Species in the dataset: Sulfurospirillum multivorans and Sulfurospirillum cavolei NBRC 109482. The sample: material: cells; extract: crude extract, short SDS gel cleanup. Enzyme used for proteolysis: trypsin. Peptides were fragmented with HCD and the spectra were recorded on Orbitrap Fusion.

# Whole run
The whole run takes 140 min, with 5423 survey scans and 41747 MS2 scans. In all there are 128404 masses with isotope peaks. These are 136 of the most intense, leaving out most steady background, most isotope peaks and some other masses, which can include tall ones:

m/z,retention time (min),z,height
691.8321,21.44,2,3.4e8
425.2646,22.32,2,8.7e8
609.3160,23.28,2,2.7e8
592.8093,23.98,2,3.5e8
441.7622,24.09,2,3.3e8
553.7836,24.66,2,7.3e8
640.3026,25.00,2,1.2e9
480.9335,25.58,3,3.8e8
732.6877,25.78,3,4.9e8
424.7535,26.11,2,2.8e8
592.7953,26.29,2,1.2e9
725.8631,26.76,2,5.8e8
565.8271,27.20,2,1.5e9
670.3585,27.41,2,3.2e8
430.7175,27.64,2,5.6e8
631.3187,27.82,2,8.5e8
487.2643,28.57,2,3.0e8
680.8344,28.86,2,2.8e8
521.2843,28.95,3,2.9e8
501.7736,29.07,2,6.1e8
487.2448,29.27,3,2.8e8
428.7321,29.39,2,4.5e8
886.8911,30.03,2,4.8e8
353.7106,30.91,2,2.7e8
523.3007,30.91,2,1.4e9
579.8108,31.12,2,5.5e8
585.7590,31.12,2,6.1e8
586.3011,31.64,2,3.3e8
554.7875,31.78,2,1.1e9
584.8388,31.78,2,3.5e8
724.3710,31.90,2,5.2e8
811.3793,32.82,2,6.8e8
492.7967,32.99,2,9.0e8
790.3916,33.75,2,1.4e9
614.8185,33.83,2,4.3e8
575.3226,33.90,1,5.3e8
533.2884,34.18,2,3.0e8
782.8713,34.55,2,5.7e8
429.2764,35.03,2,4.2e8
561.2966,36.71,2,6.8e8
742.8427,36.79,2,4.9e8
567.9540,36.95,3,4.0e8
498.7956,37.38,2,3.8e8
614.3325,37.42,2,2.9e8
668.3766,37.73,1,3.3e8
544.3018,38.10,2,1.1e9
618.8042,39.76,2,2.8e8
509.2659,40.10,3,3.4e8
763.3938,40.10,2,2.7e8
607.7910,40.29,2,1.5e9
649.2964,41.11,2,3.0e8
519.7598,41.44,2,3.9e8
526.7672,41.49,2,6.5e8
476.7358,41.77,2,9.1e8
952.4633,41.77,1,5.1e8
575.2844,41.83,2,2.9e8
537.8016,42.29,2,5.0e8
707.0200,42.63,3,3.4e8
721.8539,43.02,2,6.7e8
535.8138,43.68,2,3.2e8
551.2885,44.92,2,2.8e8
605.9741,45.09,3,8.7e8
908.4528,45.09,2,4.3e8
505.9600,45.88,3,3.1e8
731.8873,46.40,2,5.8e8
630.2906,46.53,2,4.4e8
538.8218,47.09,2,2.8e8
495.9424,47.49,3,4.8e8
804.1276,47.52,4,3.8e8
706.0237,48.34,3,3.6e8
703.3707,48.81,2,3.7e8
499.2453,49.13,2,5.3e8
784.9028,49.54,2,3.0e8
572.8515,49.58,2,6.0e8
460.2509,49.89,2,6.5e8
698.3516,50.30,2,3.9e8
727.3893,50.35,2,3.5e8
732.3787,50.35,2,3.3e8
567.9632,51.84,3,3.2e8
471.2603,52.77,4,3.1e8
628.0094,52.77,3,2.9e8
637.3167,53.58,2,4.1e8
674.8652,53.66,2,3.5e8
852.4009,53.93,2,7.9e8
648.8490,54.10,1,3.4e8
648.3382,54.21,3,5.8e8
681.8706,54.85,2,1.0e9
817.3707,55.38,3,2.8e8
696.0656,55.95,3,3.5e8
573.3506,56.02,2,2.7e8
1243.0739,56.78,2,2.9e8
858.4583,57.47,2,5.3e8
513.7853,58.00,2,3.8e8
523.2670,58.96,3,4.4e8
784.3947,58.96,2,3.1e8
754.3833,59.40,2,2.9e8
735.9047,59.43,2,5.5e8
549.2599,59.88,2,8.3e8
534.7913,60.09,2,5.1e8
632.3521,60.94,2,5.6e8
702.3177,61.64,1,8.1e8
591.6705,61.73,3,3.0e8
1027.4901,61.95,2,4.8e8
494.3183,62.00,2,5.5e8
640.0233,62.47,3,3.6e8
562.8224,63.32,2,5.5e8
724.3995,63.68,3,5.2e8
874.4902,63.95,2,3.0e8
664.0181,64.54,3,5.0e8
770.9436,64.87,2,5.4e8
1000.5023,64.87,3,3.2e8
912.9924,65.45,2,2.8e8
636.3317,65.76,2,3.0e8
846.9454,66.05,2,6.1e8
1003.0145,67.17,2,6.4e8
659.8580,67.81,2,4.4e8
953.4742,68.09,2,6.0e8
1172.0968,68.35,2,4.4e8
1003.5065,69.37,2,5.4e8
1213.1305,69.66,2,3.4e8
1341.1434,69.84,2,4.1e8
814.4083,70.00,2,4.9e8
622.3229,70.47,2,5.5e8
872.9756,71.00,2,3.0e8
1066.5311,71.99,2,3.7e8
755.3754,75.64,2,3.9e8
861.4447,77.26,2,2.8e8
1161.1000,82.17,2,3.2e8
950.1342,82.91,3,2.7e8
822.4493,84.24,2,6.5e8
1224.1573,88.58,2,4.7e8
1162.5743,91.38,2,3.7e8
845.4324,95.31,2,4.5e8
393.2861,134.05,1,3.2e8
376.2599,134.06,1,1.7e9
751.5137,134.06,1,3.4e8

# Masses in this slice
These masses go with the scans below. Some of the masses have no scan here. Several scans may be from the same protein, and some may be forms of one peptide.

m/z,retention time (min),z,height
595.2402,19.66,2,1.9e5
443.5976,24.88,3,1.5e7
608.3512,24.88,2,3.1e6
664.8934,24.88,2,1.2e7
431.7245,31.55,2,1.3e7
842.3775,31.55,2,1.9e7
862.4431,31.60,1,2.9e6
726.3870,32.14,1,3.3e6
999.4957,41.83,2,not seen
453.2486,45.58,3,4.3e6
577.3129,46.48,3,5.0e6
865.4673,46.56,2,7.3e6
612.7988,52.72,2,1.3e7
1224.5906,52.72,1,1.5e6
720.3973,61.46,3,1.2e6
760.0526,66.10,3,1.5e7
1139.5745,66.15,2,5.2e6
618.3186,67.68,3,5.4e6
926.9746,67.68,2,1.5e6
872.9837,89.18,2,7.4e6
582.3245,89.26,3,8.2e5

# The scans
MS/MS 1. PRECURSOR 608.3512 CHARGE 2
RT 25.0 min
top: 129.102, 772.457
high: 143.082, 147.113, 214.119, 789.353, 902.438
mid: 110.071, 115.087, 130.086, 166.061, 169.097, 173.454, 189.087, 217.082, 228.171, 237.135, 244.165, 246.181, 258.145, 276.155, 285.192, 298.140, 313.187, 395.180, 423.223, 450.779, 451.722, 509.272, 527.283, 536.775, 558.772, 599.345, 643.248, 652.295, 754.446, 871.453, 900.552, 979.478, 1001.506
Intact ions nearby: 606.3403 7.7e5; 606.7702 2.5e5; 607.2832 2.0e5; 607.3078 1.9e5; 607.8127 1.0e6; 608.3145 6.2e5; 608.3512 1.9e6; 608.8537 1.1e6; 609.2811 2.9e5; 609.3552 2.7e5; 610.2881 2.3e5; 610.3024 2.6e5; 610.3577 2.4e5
Sequence: DTVKPTQTVVK
Probability correct: 0.99
Protein: FeS oxidoreductase (SMUL_2100, A0AA86AM59)
Interpreted peaks: {"y1+": 147.11, "y2+": 246.18, "y7+": 772.46, "y8+": 900.55, "y8++": 450.78, "b2+": 217.08, "b8+": 871.45, "y1-H2O+": 129.10, "y1-NH3+": 130.09, "y2-H2O+": 228.17, "y7-H2O+": 754.45, "b3-H2O+": 298.14, "a2+": 189.09, "prec-H2O++": 599.35, "int(PTQTV)": 527.28}

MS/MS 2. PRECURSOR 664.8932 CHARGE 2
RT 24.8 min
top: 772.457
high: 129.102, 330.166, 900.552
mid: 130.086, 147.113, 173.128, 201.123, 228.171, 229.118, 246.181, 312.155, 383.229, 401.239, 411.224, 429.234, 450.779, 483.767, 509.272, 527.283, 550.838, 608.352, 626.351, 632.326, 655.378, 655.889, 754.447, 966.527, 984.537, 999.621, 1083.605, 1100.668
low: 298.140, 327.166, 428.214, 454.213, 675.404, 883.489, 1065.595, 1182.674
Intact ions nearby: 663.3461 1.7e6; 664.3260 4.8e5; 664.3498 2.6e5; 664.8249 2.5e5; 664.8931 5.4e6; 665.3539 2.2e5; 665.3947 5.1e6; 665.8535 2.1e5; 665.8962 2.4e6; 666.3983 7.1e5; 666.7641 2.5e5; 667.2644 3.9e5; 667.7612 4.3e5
Against scan 1, the neutral mass is about 113.08 Da heavier. The two peak together, so the shorter may have broken off the longer in the ion source. Recurring here: scan 1's y1+, y2+, y7+, y8+ and y8++. Moved by the same mass: scan 1's b2+ to 330.17 (b3+ here), b8+ to 984.54 (b9+ here).
Sequence: IDTVKPTQTVVK
Probability correct: 0.99
Protein: FeS oxidoreductase (SMUL_2100, A0AA86AM59)
Interpreted peaks: {"y1+": 147.11, "y2+": 246.18, "y6+": 675.40, "y7+": 772.46, "y8+": 900.55, "y8++": 450.78, "y9+": 999.62, "y10+": 1100.67, "y10++": 550.84, "y11++": 608.35, "b2+": 229.12, "b3+": 330.17, "b4+": 429.23, "b8+": 883.49, "b9+": 984.54, "b10+": 1083.61, "b11+": 1182.67, "y1-H2O+": 129.10, "y1-NH3+": 130.09, "y2-H2O+": 228.17, "y7-H2O+": 754.45, "b3-H2O+": 312.16, "b4-H2O+": 411.22, "b9-H2O+": 966.53, "b9-H2O++": 483.77, "b10-H2O+": 1065.60, "a2+": 201.12, "a4+": 401.24, "prec-H2O++": 655.89, "int(PTQ)": 327.17, "int(PTQT)": 428.21, "int(PTQTV)": 527.28, "int(PTQTVV)": 626.35}

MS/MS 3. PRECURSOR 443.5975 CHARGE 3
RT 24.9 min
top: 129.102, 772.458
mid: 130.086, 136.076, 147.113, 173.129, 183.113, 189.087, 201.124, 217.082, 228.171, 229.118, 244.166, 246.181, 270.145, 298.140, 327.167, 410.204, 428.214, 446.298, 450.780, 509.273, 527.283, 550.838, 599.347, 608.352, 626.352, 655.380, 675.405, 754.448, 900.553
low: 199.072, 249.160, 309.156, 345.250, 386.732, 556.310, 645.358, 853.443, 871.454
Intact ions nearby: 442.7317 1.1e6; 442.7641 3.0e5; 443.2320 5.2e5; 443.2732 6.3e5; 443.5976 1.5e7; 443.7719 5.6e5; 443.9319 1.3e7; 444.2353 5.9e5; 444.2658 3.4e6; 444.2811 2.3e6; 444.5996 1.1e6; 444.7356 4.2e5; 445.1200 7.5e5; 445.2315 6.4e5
Same neutral mass as scan 2, at another charge and at about the same time. The peaks in common include that scan's y1+, y2+, y6+, y7+, y8+, y8++, y10++ and y11++.
Sequence: IDTVKPTQTVVK
Probability correct: 0.99
Protein: FeS oxidoreductase (SMUL_2100, A0AA86AM59)
Interpreted peaks: {"y1+": 147.11, "y2+": 246.18, "y3+": 345.25, "y3++": 173.13, "y4+": 446.30, "y6+": 675.41, "y7+": 772.46, "y7++": 386.73, "y8+": 900.55, "y8++": 450.78, "y10++": 550.84, "y11++": 608.35, "b2+": 229.12, "y1-H2O+": 129.10, "y1-NH3+": 130.09, "y2-H2O+": 228.17, "y7-H2O+": 754.45, "y11-H2O++": 599.35, "a2+": 201.12, "int(DT-CO)": 189.09, "int(DT-H2O)": 199.07, "int(DT)": 217.08, "int(PTQ-H2O)": 309.16, "int(PTQ)": 327.17, "int(PTQT)": 428.21, "int(PTQTV)": 527.28, "int(PTQTVV)": 626.35}

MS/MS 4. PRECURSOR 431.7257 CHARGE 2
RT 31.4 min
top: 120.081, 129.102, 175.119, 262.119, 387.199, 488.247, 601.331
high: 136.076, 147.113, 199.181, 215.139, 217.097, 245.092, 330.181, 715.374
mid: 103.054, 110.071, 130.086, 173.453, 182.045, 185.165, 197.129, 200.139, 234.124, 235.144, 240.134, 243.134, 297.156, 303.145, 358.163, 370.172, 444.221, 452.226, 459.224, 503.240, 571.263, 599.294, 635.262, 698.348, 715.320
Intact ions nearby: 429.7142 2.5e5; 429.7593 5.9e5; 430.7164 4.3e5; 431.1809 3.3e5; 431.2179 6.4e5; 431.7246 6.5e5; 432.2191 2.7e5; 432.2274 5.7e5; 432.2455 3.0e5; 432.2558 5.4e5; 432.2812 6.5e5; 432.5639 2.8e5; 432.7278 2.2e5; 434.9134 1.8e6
Sequence: FNITPDR
Probability correct: 0.99
Protein: FeS oxidoreductase (SMUL_2100, A0AA86AM59)
Interpreted peaks: {"y1+": 175.12, "y3+": 387.20, "y4+": 488.25, "y5+": 601.33, "y6+": 715.37, "b2+": 262.12, "y3-NH3+": 370.17, "y6-NH3+": 698.35, "b2-NH3+": 245.09, "b4-NH3+": 459.22, "a2+": 234.12, "int(IT-H2O)": 197.13, "int(IT)": 215.14, "imm(F)": 120.08}

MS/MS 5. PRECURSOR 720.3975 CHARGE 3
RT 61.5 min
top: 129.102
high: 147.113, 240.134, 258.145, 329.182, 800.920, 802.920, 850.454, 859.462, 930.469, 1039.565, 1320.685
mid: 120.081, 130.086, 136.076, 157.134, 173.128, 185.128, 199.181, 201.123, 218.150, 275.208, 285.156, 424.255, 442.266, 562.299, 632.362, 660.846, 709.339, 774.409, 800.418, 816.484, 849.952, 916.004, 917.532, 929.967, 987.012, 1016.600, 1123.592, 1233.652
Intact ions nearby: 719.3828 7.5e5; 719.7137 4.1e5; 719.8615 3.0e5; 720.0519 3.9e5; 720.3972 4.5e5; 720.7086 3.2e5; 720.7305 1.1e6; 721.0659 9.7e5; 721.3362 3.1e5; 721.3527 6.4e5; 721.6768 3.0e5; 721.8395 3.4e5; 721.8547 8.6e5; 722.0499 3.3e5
Sequence: GTVAIIGGGLSGC[Carbamidomethyl]VTAIELDKK
Probability correct: 0.99
Protein: FeS oxidoreductase (SMUL_2100, A0AA86AM59)
Interpreted peaks: {"y1+": 147.11, "y2+": 275.21, "y5+": 632.36, "y7+": 816.48, "y8+": 917.53, "y9+": 1016.60, "y11+": 1233.65, "y12+": 1320.69, "y12++": 660.85, "y15++": 774.41, "y16++": 802.92, "y17++": 859.46, "y18++": 916.00, "b3+": 258.15, "b4+": 329.18, "b5+": 442.27, "y1-H2O+": 129.10, "y1-NH3+": 130.09, "y17-H2O++": 850.45, "b3-H2O+": 240.13, "b5-H2O+": 424.26, "int(AI-CO)": 157.13, "int(TV-CO)": 173.13, "int(AI)": 185.13, "int(TV)": 201.12, "int(IGGG)": 285.16}

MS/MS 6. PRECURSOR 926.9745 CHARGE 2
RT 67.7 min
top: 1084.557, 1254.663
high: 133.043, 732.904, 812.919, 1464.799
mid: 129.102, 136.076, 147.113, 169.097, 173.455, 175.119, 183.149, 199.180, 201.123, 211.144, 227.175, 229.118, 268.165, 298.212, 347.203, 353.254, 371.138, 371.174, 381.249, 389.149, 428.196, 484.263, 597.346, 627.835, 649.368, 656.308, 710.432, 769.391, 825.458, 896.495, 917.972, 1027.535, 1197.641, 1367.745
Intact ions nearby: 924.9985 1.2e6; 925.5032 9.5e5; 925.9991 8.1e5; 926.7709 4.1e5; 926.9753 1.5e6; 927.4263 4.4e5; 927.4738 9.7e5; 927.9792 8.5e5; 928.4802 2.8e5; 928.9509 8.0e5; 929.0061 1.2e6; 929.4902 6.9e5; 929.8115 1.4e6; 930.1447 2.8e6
Sequence: EVC[Carbamidomethyl]PIGIGMADIIHATR
Probability correct: 0.99
Protein: FeS oxidoreductase (SMUL_2100, A0AA86AM59)
Interpreted peaks: {"y1+": 175.12, "y3+": 347.20, "y4+": 484.26, "y5+": 597.35, "y6+": 710.43, "y7+": 825.46, "y8+": 896.50, "y9+": 1027.54, "y10+": 1084.56, "y11+": 1197.64, "y12+": 1254.66, "y12++": 627.84, "y13+": 1367.75, "y14+": 1464.80, "y14++": 732.90, "y15++": 812.92, "b2+": 229.12, "b3+": 389.15, "b6+": 656.31, "b7+": 769.39, "b3-H2O+": 371.14, "a2+": 201.12, "prec-H2O++": 917.97, "int(PI-CO)": 183.15, "int(II-CO)": 199.18, "int(PI)": 211.14, "int(II)": 227.18, "int(PIG)": 268.17, "int(C[Carbamidomethyl]PI)": 371.17, "int(PIGI)": 381.25, "int(C[Carbamidomethyl]PIG)": 428.20, "imm(C(cam))": 133.04}

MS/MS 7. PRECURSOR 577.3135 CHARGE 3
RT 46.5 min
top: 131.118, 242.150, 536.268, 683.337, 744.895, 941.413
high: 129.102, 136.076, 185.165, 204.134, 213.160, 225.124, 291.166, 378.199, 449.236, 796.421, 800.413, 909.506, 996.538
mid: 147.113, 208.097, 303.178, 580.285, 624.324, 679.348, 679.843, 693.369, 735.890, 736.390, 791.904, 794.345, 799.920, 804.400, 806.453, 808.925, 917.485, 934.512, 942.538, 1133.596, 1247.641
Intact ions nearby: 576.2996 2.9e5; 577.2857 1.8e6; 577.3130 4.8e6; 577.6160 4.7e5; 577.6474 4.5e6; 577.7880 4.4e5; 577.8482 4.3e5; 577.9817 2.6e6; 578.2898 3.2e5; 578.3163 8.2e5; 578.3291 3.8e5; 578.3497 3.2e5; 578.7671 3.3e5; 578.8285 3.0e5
Sequence: LQLQNHSLIFSASSGK
Probability correct: 0.99
Protein: FeS oxidoreductase (SMUL_2100, A0AA86AM59)
Interpreted peaks: {"y1+": 147.11, "y2+": 204.13, "y3+": 291.17, "y4+": 378.20, "y5+": 449.24, "y5++": 225.12, "y6+": 536.27, "y7+": 683.34, "y8+": 796.42, "y9+": 909.51, "y10+": 996.54, "y11+": 1133.60, "y12+": 1247.64, "y12++": 624.32, "y14++": 744.90, "y15++": 808.93, "b2+": 242.15, "b8+": 934.51, "y1-H2O+": 129.10, "y13-H2O++": 679.35, "y13-NH3++": 679.84, "y14-H2O++": 735.89, "y15-H2O++": 799.92, "y15-NH3++": 800.41, "b7-NH3+": 804.40, "b8-NH3+": 917.49, "y14-H2O++ M+1": 736.39}

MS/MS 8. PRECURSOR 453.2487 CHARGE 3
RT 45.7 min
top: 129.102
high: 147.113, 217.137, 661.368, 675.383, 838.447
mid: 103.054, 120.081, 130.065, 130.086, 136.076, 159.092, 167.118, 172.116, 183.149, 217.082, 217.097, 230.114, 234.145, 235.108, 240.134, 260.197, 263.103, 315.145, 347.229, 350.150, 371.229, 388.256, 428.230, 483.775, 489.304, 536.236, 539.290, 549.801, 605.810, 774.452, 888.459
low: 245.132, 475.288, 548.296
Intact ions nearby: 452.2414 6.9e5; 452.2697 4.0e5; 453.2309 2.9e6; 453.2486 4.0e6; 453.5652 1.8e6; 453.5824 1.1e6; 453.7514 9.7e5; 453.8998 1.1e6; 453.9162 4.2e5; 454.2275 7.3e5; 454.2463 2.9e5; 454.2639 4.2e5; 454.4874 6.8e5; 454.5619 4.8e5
Sequence: KMPISAHDFALK
Probability correct: 0.85
Alternative assignments: KMPLSAHDFALK (0.05)
Protein: FeS oxidoreductase (SMUL_2100, A0AA86AM59)
Interpreted peaks (best match): {"y1+": 147.11, "y2+": 260.20, "y8+": 888.46, "y10++": 549.80, "y1-H2O+": 129.10, "y1-NH3+": 130.09, "b5-H2O+": 539.29, "imm(F)": 120.08}
Another precursor seems to contribute: FDEKYWTQIK, 3+, precursor 453.23. Ions: b2+ 263.10, y3+ 388.26, y4+ 489.30, y5+ 675.38, y6+ 838.45

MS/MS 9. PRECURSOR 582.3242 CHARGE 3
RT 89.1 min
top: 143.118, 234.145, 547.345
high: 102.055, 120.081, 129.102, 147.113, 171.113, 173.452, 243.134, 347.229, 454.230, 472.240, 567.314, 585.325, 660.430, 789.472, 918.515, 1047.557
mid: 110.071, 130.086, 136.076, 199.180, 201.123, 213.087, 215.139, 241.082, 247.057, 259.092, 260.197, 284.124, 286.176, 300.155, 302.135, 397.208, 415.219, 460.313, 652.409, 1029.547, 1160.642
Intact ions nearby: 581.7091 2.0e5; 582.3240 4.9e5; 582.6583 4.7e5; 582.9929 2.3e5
Sequence: GLETAIIEEELSIISK
Probability correct: 0.99
Protein: FeS oxidoreductase (SMUL_2100, A0AA86AM59)
Interpreted peaks: {"y1+": 147.11, "y2+": 234.15, "y3+": 347.23, "y4+": 460.31, "y5+": 547.35, "y6+": 660.43, "y7+": 789.47, "y8+": 918.52, "y9+": 1047.56, "y10+": 1160.64, "b2+": 171.11, "b3+": 300.16, "b5+": 472.24, "b6+": 585.33, "y1-H2O+": 129.10, "y1-NH3+": 130.09, "y9-H2O+": 1029.55, "b5-H2O+": 454.23, "b6-H2O+": 567.31, "a2+": 143.12, "int(LS)": 201.12, "int(LE-CO)": 215.14, "int(EE-H2O)": 241.08, "int(LE)": 243.13, "int(EE)": 259.09, "int(ETA-H2O)": 284.12, "int(TAI)": 286.18, "int(ETA)": 302.14, "int(LETA)": 415.22, "imm(E)": 102.06}

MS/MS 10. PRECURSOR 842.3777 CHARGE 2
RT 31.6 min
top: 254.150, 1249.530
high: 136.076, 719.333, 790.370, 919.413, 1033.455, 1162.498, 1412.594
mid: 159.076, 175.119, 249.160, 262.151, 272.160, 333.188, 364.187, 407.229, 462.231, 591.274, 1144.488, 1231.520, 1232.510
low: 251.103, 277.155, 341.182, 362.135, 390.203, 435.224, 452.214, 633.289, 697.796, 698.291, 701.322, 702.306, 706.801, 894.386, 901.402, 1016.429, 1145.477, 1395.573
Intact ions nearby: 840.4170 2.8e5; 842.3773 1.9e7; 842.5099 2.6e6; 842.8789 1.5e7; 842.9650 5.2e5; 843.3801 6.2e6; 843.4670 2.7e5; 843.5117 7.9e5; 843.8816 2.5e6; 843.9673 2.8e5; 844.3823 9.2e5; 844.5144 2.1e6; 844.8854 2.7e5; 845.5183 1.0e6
Sequence: ASLYSENEAQEEASR
Probability correct: 0.99
Protein: FeS oxidoreductase (SMUL_2100, A0AA86AM59)
Interpreted peaks: {"y1+": 175.12, "y2+": 262.15, "y3+": 333.19, "y4+": 462.23, "y5+": 591.27, "y6+": 719.33, "y7+": 790.37, "y8+": 919.41, "y9+": 1033.46, "y10+": 1162.50, "y11+": 1249.53, "y12+": 1412.59, "y12++": 706.80, "b2+": 159.08, "b3+": 272.16, "b4+": 435.22, "b8+": 894.39, "y6-H2O+": 701.32, "y6-NH3+": 702.31, "y8-H2O+": 901.40, "y9-NH3+": 1016.43, "y10-H2O+": 1144.49, "y10-NH3+": 1145.48, "y11-H2O+": 1231.52, "y11-NH3+": 1232.51, "y12-NH3+": 1395.57, "y12-H2O++": 697.80, "y12-NH3++": 698.29, "b3-H2O+": 254.15, "b6-H2O+": 633.29, "a4+": 407.23, "int(LY-CO)": 249.16, "int(YS)": 251.10, "int(LY)": 277.16, "int(SLY)": 364.19, "imm(Y)": 136.08}

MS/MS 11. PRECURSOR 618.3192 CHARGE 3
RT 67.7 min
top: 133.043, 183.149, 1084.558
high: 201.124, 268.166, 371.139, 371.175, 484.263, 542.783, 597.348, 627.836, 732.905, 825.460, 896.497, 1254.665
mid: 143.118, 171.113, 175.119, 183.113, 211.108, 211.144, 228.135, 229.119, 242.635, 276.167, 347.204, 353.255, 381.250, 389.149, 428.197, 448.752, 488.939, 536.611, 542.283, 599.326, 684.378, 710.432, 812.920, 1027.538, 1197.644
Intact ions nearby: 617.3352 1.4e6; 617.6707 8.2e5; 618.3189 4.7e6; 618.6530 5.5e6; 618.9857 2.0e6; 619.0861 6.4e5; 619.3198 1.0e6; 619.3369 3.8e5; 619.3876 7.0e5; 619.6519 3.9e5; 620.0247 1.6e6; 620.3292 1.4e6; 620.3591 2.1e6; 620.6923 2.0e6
The same neutral mass as scan 6, at another charge and at about the same time. The peaks in common include that scan's y8+, y9+, y10+, y11+, y12+, y12++, y14++ and y15++.
Sequence: EVC[Carbamidomethyl]PIGIGMADIIHATR
Probability correct: 0.99
Protein: FeS oxidoreductase (SMUL_2100, A0AA86AM59)
Interpreted peaks: {"y1+": 175.12, "y2+": 276.17, "y3+": 347.20, "y4+": 484.26, "y4++": 242.64, "y5+": 597.35, "y6+": 710.43, "y7+": 825.46, "y8+": 896.50, "y8++": 448.75, "y9+": 1027.54, "y10+": 1084.56, "y10++": 542.78, "y11+": 1197.64, "y11++": 599.33, "y12+": 1254.67, "y12++": 627.84, "y13++": 684.38, "y14++": 732.91, "y14+++": 488.94, "y15++": 812.92, "y15+++": 542.28, "b2+": 229.12, "b3+": 389.15, "b2-H2O+": 211.11, "b3-H2O+": 371.14, "a2+": 201.12, "int(IG-CO)": 143.12, "int(IG)": 171.11, "int(PI-CO)": 183.15, "int(PI)": 211.14, "int(GIG)": 228.14, "int(PIG)": 268.17, "int(C[Carbamidomethyl]PI)": 371.18, "int(PIGI)": 381.25, "int(C[Carbamidomethyl]PIG)": 428.20, "imm(C(cam))": 133.04}

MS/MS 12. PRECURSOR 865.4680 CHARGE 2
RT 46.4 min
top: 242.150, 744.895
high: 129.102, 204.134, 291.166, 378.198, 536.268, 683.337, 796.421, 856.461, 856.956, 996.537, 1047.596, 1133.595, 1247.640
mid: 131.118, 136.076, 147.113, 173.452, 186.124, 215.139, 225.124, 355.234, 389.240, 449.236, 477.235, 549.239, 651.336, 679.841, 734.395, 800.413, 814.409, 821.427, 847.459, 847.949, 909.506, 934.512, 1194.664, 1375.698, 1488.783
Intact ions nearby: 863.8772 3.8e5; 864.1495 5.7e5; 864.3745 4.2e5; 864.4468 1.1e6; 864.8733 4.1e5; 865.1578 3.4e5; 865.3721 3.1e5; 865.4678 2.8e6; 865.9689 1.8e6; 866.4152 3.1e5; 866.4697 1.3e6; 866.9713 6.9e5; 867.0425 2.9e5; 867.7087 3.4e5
The same neutral mass as scan 7, in a different charge state and at about the same time. Shared peaks include scan 7's y6+, y7+, y8+, y9+, y10+, y11+, y12+ and y14++.
Sequence: LQLQNHSLIFSASSGK
Probability correct: 0.99
Protein: FeS oxidoreductase (SMUL_2100, A0AA86AM59)
Interpreted peaks: {"y1+": 147.11, "y2+": 204.13, "y3+": 291.17, "y4+": 378.20, "y5+": 449.24, "y6+": 536.27, "y7+": 683.34, "y8+": 796.42, "y9+": 909.51, "y10+": 996.54, "y11+": 1133.60, "y12+": 1247.64, "y13+": 1375.70, "y14+": 1488.78, "y14++": 744.90, "b2+": 242.15, "b3+": 355.23, "b6+": 734.40, "b7+": 821.43, "b8+": 934.51, "b9+": 1047.60, "b10+": 1194.66, "y1-H2O+": 129.10, "y2-H2O+": 186.12, "y13-NH3++": 679.84, "y15-NH3++": 800.41, "b2-NH3+": 225.12, "prec-H2O++": 856.46, "prec-NH3++": 856.96}

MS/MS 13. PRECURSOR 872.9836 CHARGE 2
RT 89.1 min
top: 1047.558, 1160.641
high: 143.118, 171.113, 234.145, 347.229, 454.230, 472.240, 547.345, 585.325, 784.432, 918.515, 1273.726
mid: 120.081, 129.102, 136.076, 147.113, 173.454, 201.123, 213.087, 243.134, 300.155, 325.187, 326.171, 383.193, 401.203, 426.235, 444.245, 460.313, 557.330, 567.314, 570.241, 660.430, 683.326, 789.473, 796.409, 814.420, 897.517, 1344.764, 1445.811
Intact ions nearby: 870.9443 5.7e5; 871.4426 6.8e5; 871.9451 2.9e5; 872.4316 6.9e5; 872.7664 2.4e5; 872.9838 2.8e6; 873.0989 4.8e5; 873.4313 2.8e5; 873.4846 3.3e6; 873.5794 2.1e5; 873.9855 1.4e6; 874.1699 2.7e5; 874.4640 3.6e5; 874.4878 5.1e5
The same neutral mass as scan 9, in a different charge state and at about the same time. The peaks in common include scan 9's y3+, y4+, y5+, y6+, y7+, y8+, y9+ and y10+.
Sequence: GLETAIIEEELSIISK
Probability correct: 0.99
Protein: FeS oxidoreductase (SMUL_2100, A0AA86AM59)
Interpreted peaks: {"y1+": 147.11, "y2+": 234.15, "y3+": 347.23, "y4+": 460.31, "y5+": 547.35, "y6+": 660.43, "y7+": 789.47, "y8+": 918.52, "y9+": 1047.56, "y10+": 1160.64, "y11+": 1273.73, "y12+": 1344.76, "y13+": 1445.81, "b2+": 171.11, "b3+": 300.16, "b4+": 401.20, "b5+": 472.24, "b6+": 585.33, "y1-H2O+": 129.10, "b4-H2O+": 383.19, "b5-H2O+": 454.23, "b6-H2O+": 567.31, "a2+": 143.12, "a5+": 444.25, "a6+": 557.33, "int(LS)": 201.12, "int(LE)": 243.13}

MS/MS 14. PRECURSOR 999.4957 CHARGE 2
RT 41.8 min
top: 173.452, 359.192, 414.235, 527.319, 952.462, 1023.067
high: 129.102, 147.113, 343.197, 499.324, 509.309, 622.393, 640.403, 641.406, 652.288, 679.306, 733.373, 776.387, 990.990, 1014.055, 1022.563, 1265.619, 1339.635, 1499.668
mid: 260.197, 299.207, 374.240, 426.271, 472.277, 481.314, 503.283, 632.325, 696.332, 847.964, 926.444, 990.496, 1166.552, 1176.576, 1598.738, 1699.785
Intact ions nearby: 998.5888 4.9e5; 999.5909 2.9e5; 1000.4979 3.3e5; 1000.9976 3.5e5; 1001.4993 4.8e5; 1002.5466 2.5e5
Sequence: KGITVC[Carbamidomethyl]YNTEVTEENLK
Probability correct: 0.99
Protein: FeS oxidoreductase (SMUL_2100, A0AA86AM59)
Interpreted peaks: {"y1+": 147.11, "y2+": 260.20, "y3+": 374.24, "y4+": 503.28, "y5+": 632.33, "y6+": 733.37, "y10+": 1176.58, "y11+": 1339.64, "y12+": 1499.67, "y13+": 1598.74, "y14+": 1699.79, "b3+": 299.21, "b5+": 499.32, "b10+": 1166.55, "b11+": 1265.62, "b16++": 926.44, "y1-H2O+": 129.10, "b5-H2O+": 481.31, "prec-H2O++": 990.50, "prec-NH3++": 990.99}

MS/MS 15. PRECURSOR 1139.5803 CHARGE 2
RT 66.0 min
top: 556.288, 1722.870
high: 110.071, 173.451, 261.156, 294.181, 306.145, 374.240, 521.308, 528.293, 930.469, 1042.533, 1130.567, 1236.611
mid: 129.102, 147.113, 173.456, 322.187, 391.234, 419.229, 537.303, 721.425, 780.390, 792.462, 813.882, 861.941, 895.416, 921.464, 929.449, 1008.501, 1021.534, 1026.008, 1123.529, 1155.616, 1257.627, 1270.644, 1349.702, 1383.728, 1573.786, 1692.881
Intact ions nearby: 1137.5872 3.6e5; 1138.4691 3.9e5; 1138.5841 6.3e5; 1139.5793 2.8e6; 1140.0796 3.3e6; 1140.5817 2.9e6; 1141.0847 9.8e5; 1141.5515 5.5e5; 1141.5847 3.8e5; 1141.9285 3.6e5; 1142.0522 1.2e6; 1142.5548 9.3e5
Sequence: AYAIHPETFQVNDASLFIGGK
Probability correct: 0.90
Alternative assignments: AYAIHPEFTQVNDASLFIGGK (0.05)
Protein: FeS oxidoreductase (SMUL_2100, A0AA86AM59)
Interpreted peaks (best match): {"y1+": 147.11, "y3+": 261.16, "y4+": 374.24, "y5+": 521.31, "y7+": 721.43, "y8+": 792.46, "y10+": 1021.53, "y16+": 1722.87, "y16++": 861.94, "y17++": 930.47, "b3+": 306.15, "b4+": 419.23, "b5+": 556.29, "b11+": 1257.63, "y1-H2O+": 129.10, "y17-H2O++": 921.46, "b15-H2O++": 813.88, "a4+": 391.23, "a5+": 528.29, "prec-H2O++": 1130.57, "int(AIH)": 322.19, "imm(H)": 110.07}

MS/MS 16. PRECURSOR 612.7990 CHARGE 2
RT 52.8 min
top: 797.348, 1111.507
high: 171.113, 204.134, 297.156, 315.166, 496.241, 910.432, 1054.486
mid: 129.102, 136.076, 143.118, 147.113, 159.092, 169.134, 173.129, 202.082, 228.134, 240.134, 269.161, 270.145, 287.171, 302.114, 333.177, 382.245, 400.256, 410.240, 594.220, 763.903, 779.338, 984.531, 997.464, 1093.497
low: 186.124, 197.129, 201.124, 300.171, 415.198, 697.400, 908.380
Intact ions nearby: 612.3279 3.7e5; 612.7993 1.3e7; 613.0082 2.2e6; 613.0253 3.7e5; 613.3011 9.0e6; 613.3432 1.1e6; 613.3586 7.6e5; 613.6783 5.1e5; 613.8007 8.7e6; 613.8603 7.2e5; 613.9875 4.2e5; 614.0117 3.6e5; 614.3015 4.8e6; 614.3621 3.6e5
Sequence: LGGSLWDYEGK
Probability correct: 0.99
Protein: FeS oxidoreductase (SMUL_2100, A0AA86AM59)
Interpreted peaks: {"y1+": 147.11, "y2+": 204.13, "y3+": 333.18, "y4+": 496.24, "y6+": 797.35, "y7+": 910.43, "y8+": 997.46, "y9+": 1054.49, "y10+": 1111.51, "b2+": 171.11, "b3+": 228.13, "b4+": 315.17, "y1-H2O+": 129.10, "y2-H2O+": 186.12, "y6-H2O+": 779.34, "y10-H2O+": 1093.50, "b4-H2O+": 297.16, "b5-H2O+": 410.24, "a2+": 143.12, "a4+": 287.17, "int(SL-CO)": 173.13, "int(SL)": 201.12, "int(GGS)": 202.08, "int(LW)": 300.17, "int(WD)": 302.11, "int(LWD)": 415.20, "int(WDYE)": 594.22, "imm(Y)": 136.08, "imm(W)": 159.09}

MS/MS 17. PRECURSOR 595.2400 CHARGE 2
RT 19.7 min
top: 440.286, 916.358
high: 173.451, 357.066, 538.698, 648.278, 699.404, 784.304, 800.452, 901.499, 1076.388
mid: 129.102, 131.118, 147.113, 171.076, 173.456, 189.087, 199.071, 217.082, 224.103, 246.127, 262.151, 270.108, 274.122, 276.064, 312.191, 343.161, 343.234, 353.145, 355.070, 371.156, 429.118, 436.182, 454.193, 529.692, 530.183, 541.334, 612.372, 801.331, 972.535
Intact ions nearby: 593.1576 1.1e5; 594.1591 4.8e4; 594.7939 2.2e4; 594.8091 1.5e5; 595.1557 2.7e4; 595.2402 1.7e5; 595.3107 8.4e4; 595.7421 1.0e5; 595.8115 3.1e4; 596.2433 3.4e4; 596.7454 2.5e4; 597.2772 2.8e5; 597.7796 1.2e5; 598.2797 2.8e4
Sequence: IC[Carbamidomethyl]DH[Oxidation]PC[Carbamidomethyl]ESR
Probability correct: 0.90
Protein: FeS oxidoreductase (SMUL_2100, A0AA86AM59)
Interpreted peaks: {"y2+": 262.15, "y5+": 648.28, "y6+": 801.33, "y7+": 916.36, "y8+": 1076.39, "y8++": 538.70, "b2+": 274.12, "y6-NH3+": 784.30, "y8-H2O++": 529.69, "y8-NH3++": 530.18, "a2+": 246.13, "int(C[Carbamidomethyl]DH[Oxidation])": 429.12}

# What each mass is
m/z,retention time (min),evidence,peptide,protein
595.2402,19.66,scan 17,IC[Carbamidomethyl]DH[Oxidation]PC[Carbamidomethyl]ESR,FeS oxidoreductase (A0AA86AM59)
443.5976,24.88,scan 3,IDTVKPTQTVVK,FeS oxidoreductase (A0AA86AM59)
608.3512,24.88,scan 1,DTVKPTQTVVK,FeS oxidoreductase (A0AA86AM59)
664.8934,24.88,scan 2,IDTVKPTQTVVK,FeS oxidoreductase (A0AA86AM59)
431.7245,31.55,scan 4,FNITPDR,FeS oxidoreductase (A0AA86AM59)
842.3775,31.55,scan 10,ASLYSENEAQEEASR,FeS oxidoreductase (A0AA86AM59)
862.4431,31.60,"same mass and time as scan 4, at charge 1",FNITPDR,FeS oxidoreductase (A0AA86AM59)
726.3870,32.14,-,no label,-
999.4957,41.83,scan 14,KGITVC[Carbamidomethyl]YNTEVTEENLK,FeS oxidoreductase (A0AA86AM59)
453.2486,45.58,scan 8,KMPISAHDFALK,FeS oxidoreductase (A0AA86AM59)
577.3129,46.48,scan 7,LQLQNHSLIFSASSGK,FeS oxidoreductase (A0AA86AM59)
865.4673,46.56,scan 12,LQLQNHSLIFSASSGK,FeS oxidoreductase (A0AA86AM59)
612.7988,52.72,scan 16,LGGSLWDYEGK,FeS oxidoreductase (A0AA86AM59)
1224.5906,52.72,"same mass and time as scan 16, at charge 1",LGGSLWDYEGK,FeS oxidoreductase (A0AA86AM59)
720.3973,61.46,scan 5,GTVAIIGGGLSGC[Carbamidomethyl]VTAIELDKK,FeS oxidoreductase (A0AA86AM59)
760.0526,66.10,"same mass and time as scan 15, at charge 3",AYAIHPETFQVNDASLFIGGK,FeS oxidoreductase (A0AA86AM59)
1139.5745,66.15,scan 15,AYAIHPETFQVNDASLFIGGK,FeS oxidoreductase (A0AA86AM59)
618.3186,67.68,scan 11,EVC[Carbamidomethyl]PIGIGMADIIHATR,FeS oxidoreductase (A0AA86AM59)
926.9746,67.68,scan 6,EVC[Carbamidomethyl]PIGIGMADIIHATR,FeS oxidoreductase (A0AA86AM59)
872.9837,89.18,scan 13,GLETAIIEEELSIISK,FeS oxidoreductase (A0AA86AM59)
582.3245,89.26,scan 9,GLETAIIEEELSIISK,FeS oxidoreductase (A0AA86AM59)

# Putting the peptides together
- Scans 1, 2, 3, 4, 5, 6, 7, 8, 9, 10, 11, 12, 13, 14, 15, 16 and 17: 13 peptides of FeS oxidoreductase (SMUL_2100, A0AA86AM59). These scans cover residues 63-71, 109-130, 143-186, 205-241, 274-285, 287-301, 320-326, 359-375 and 383-394 of its 787 residues.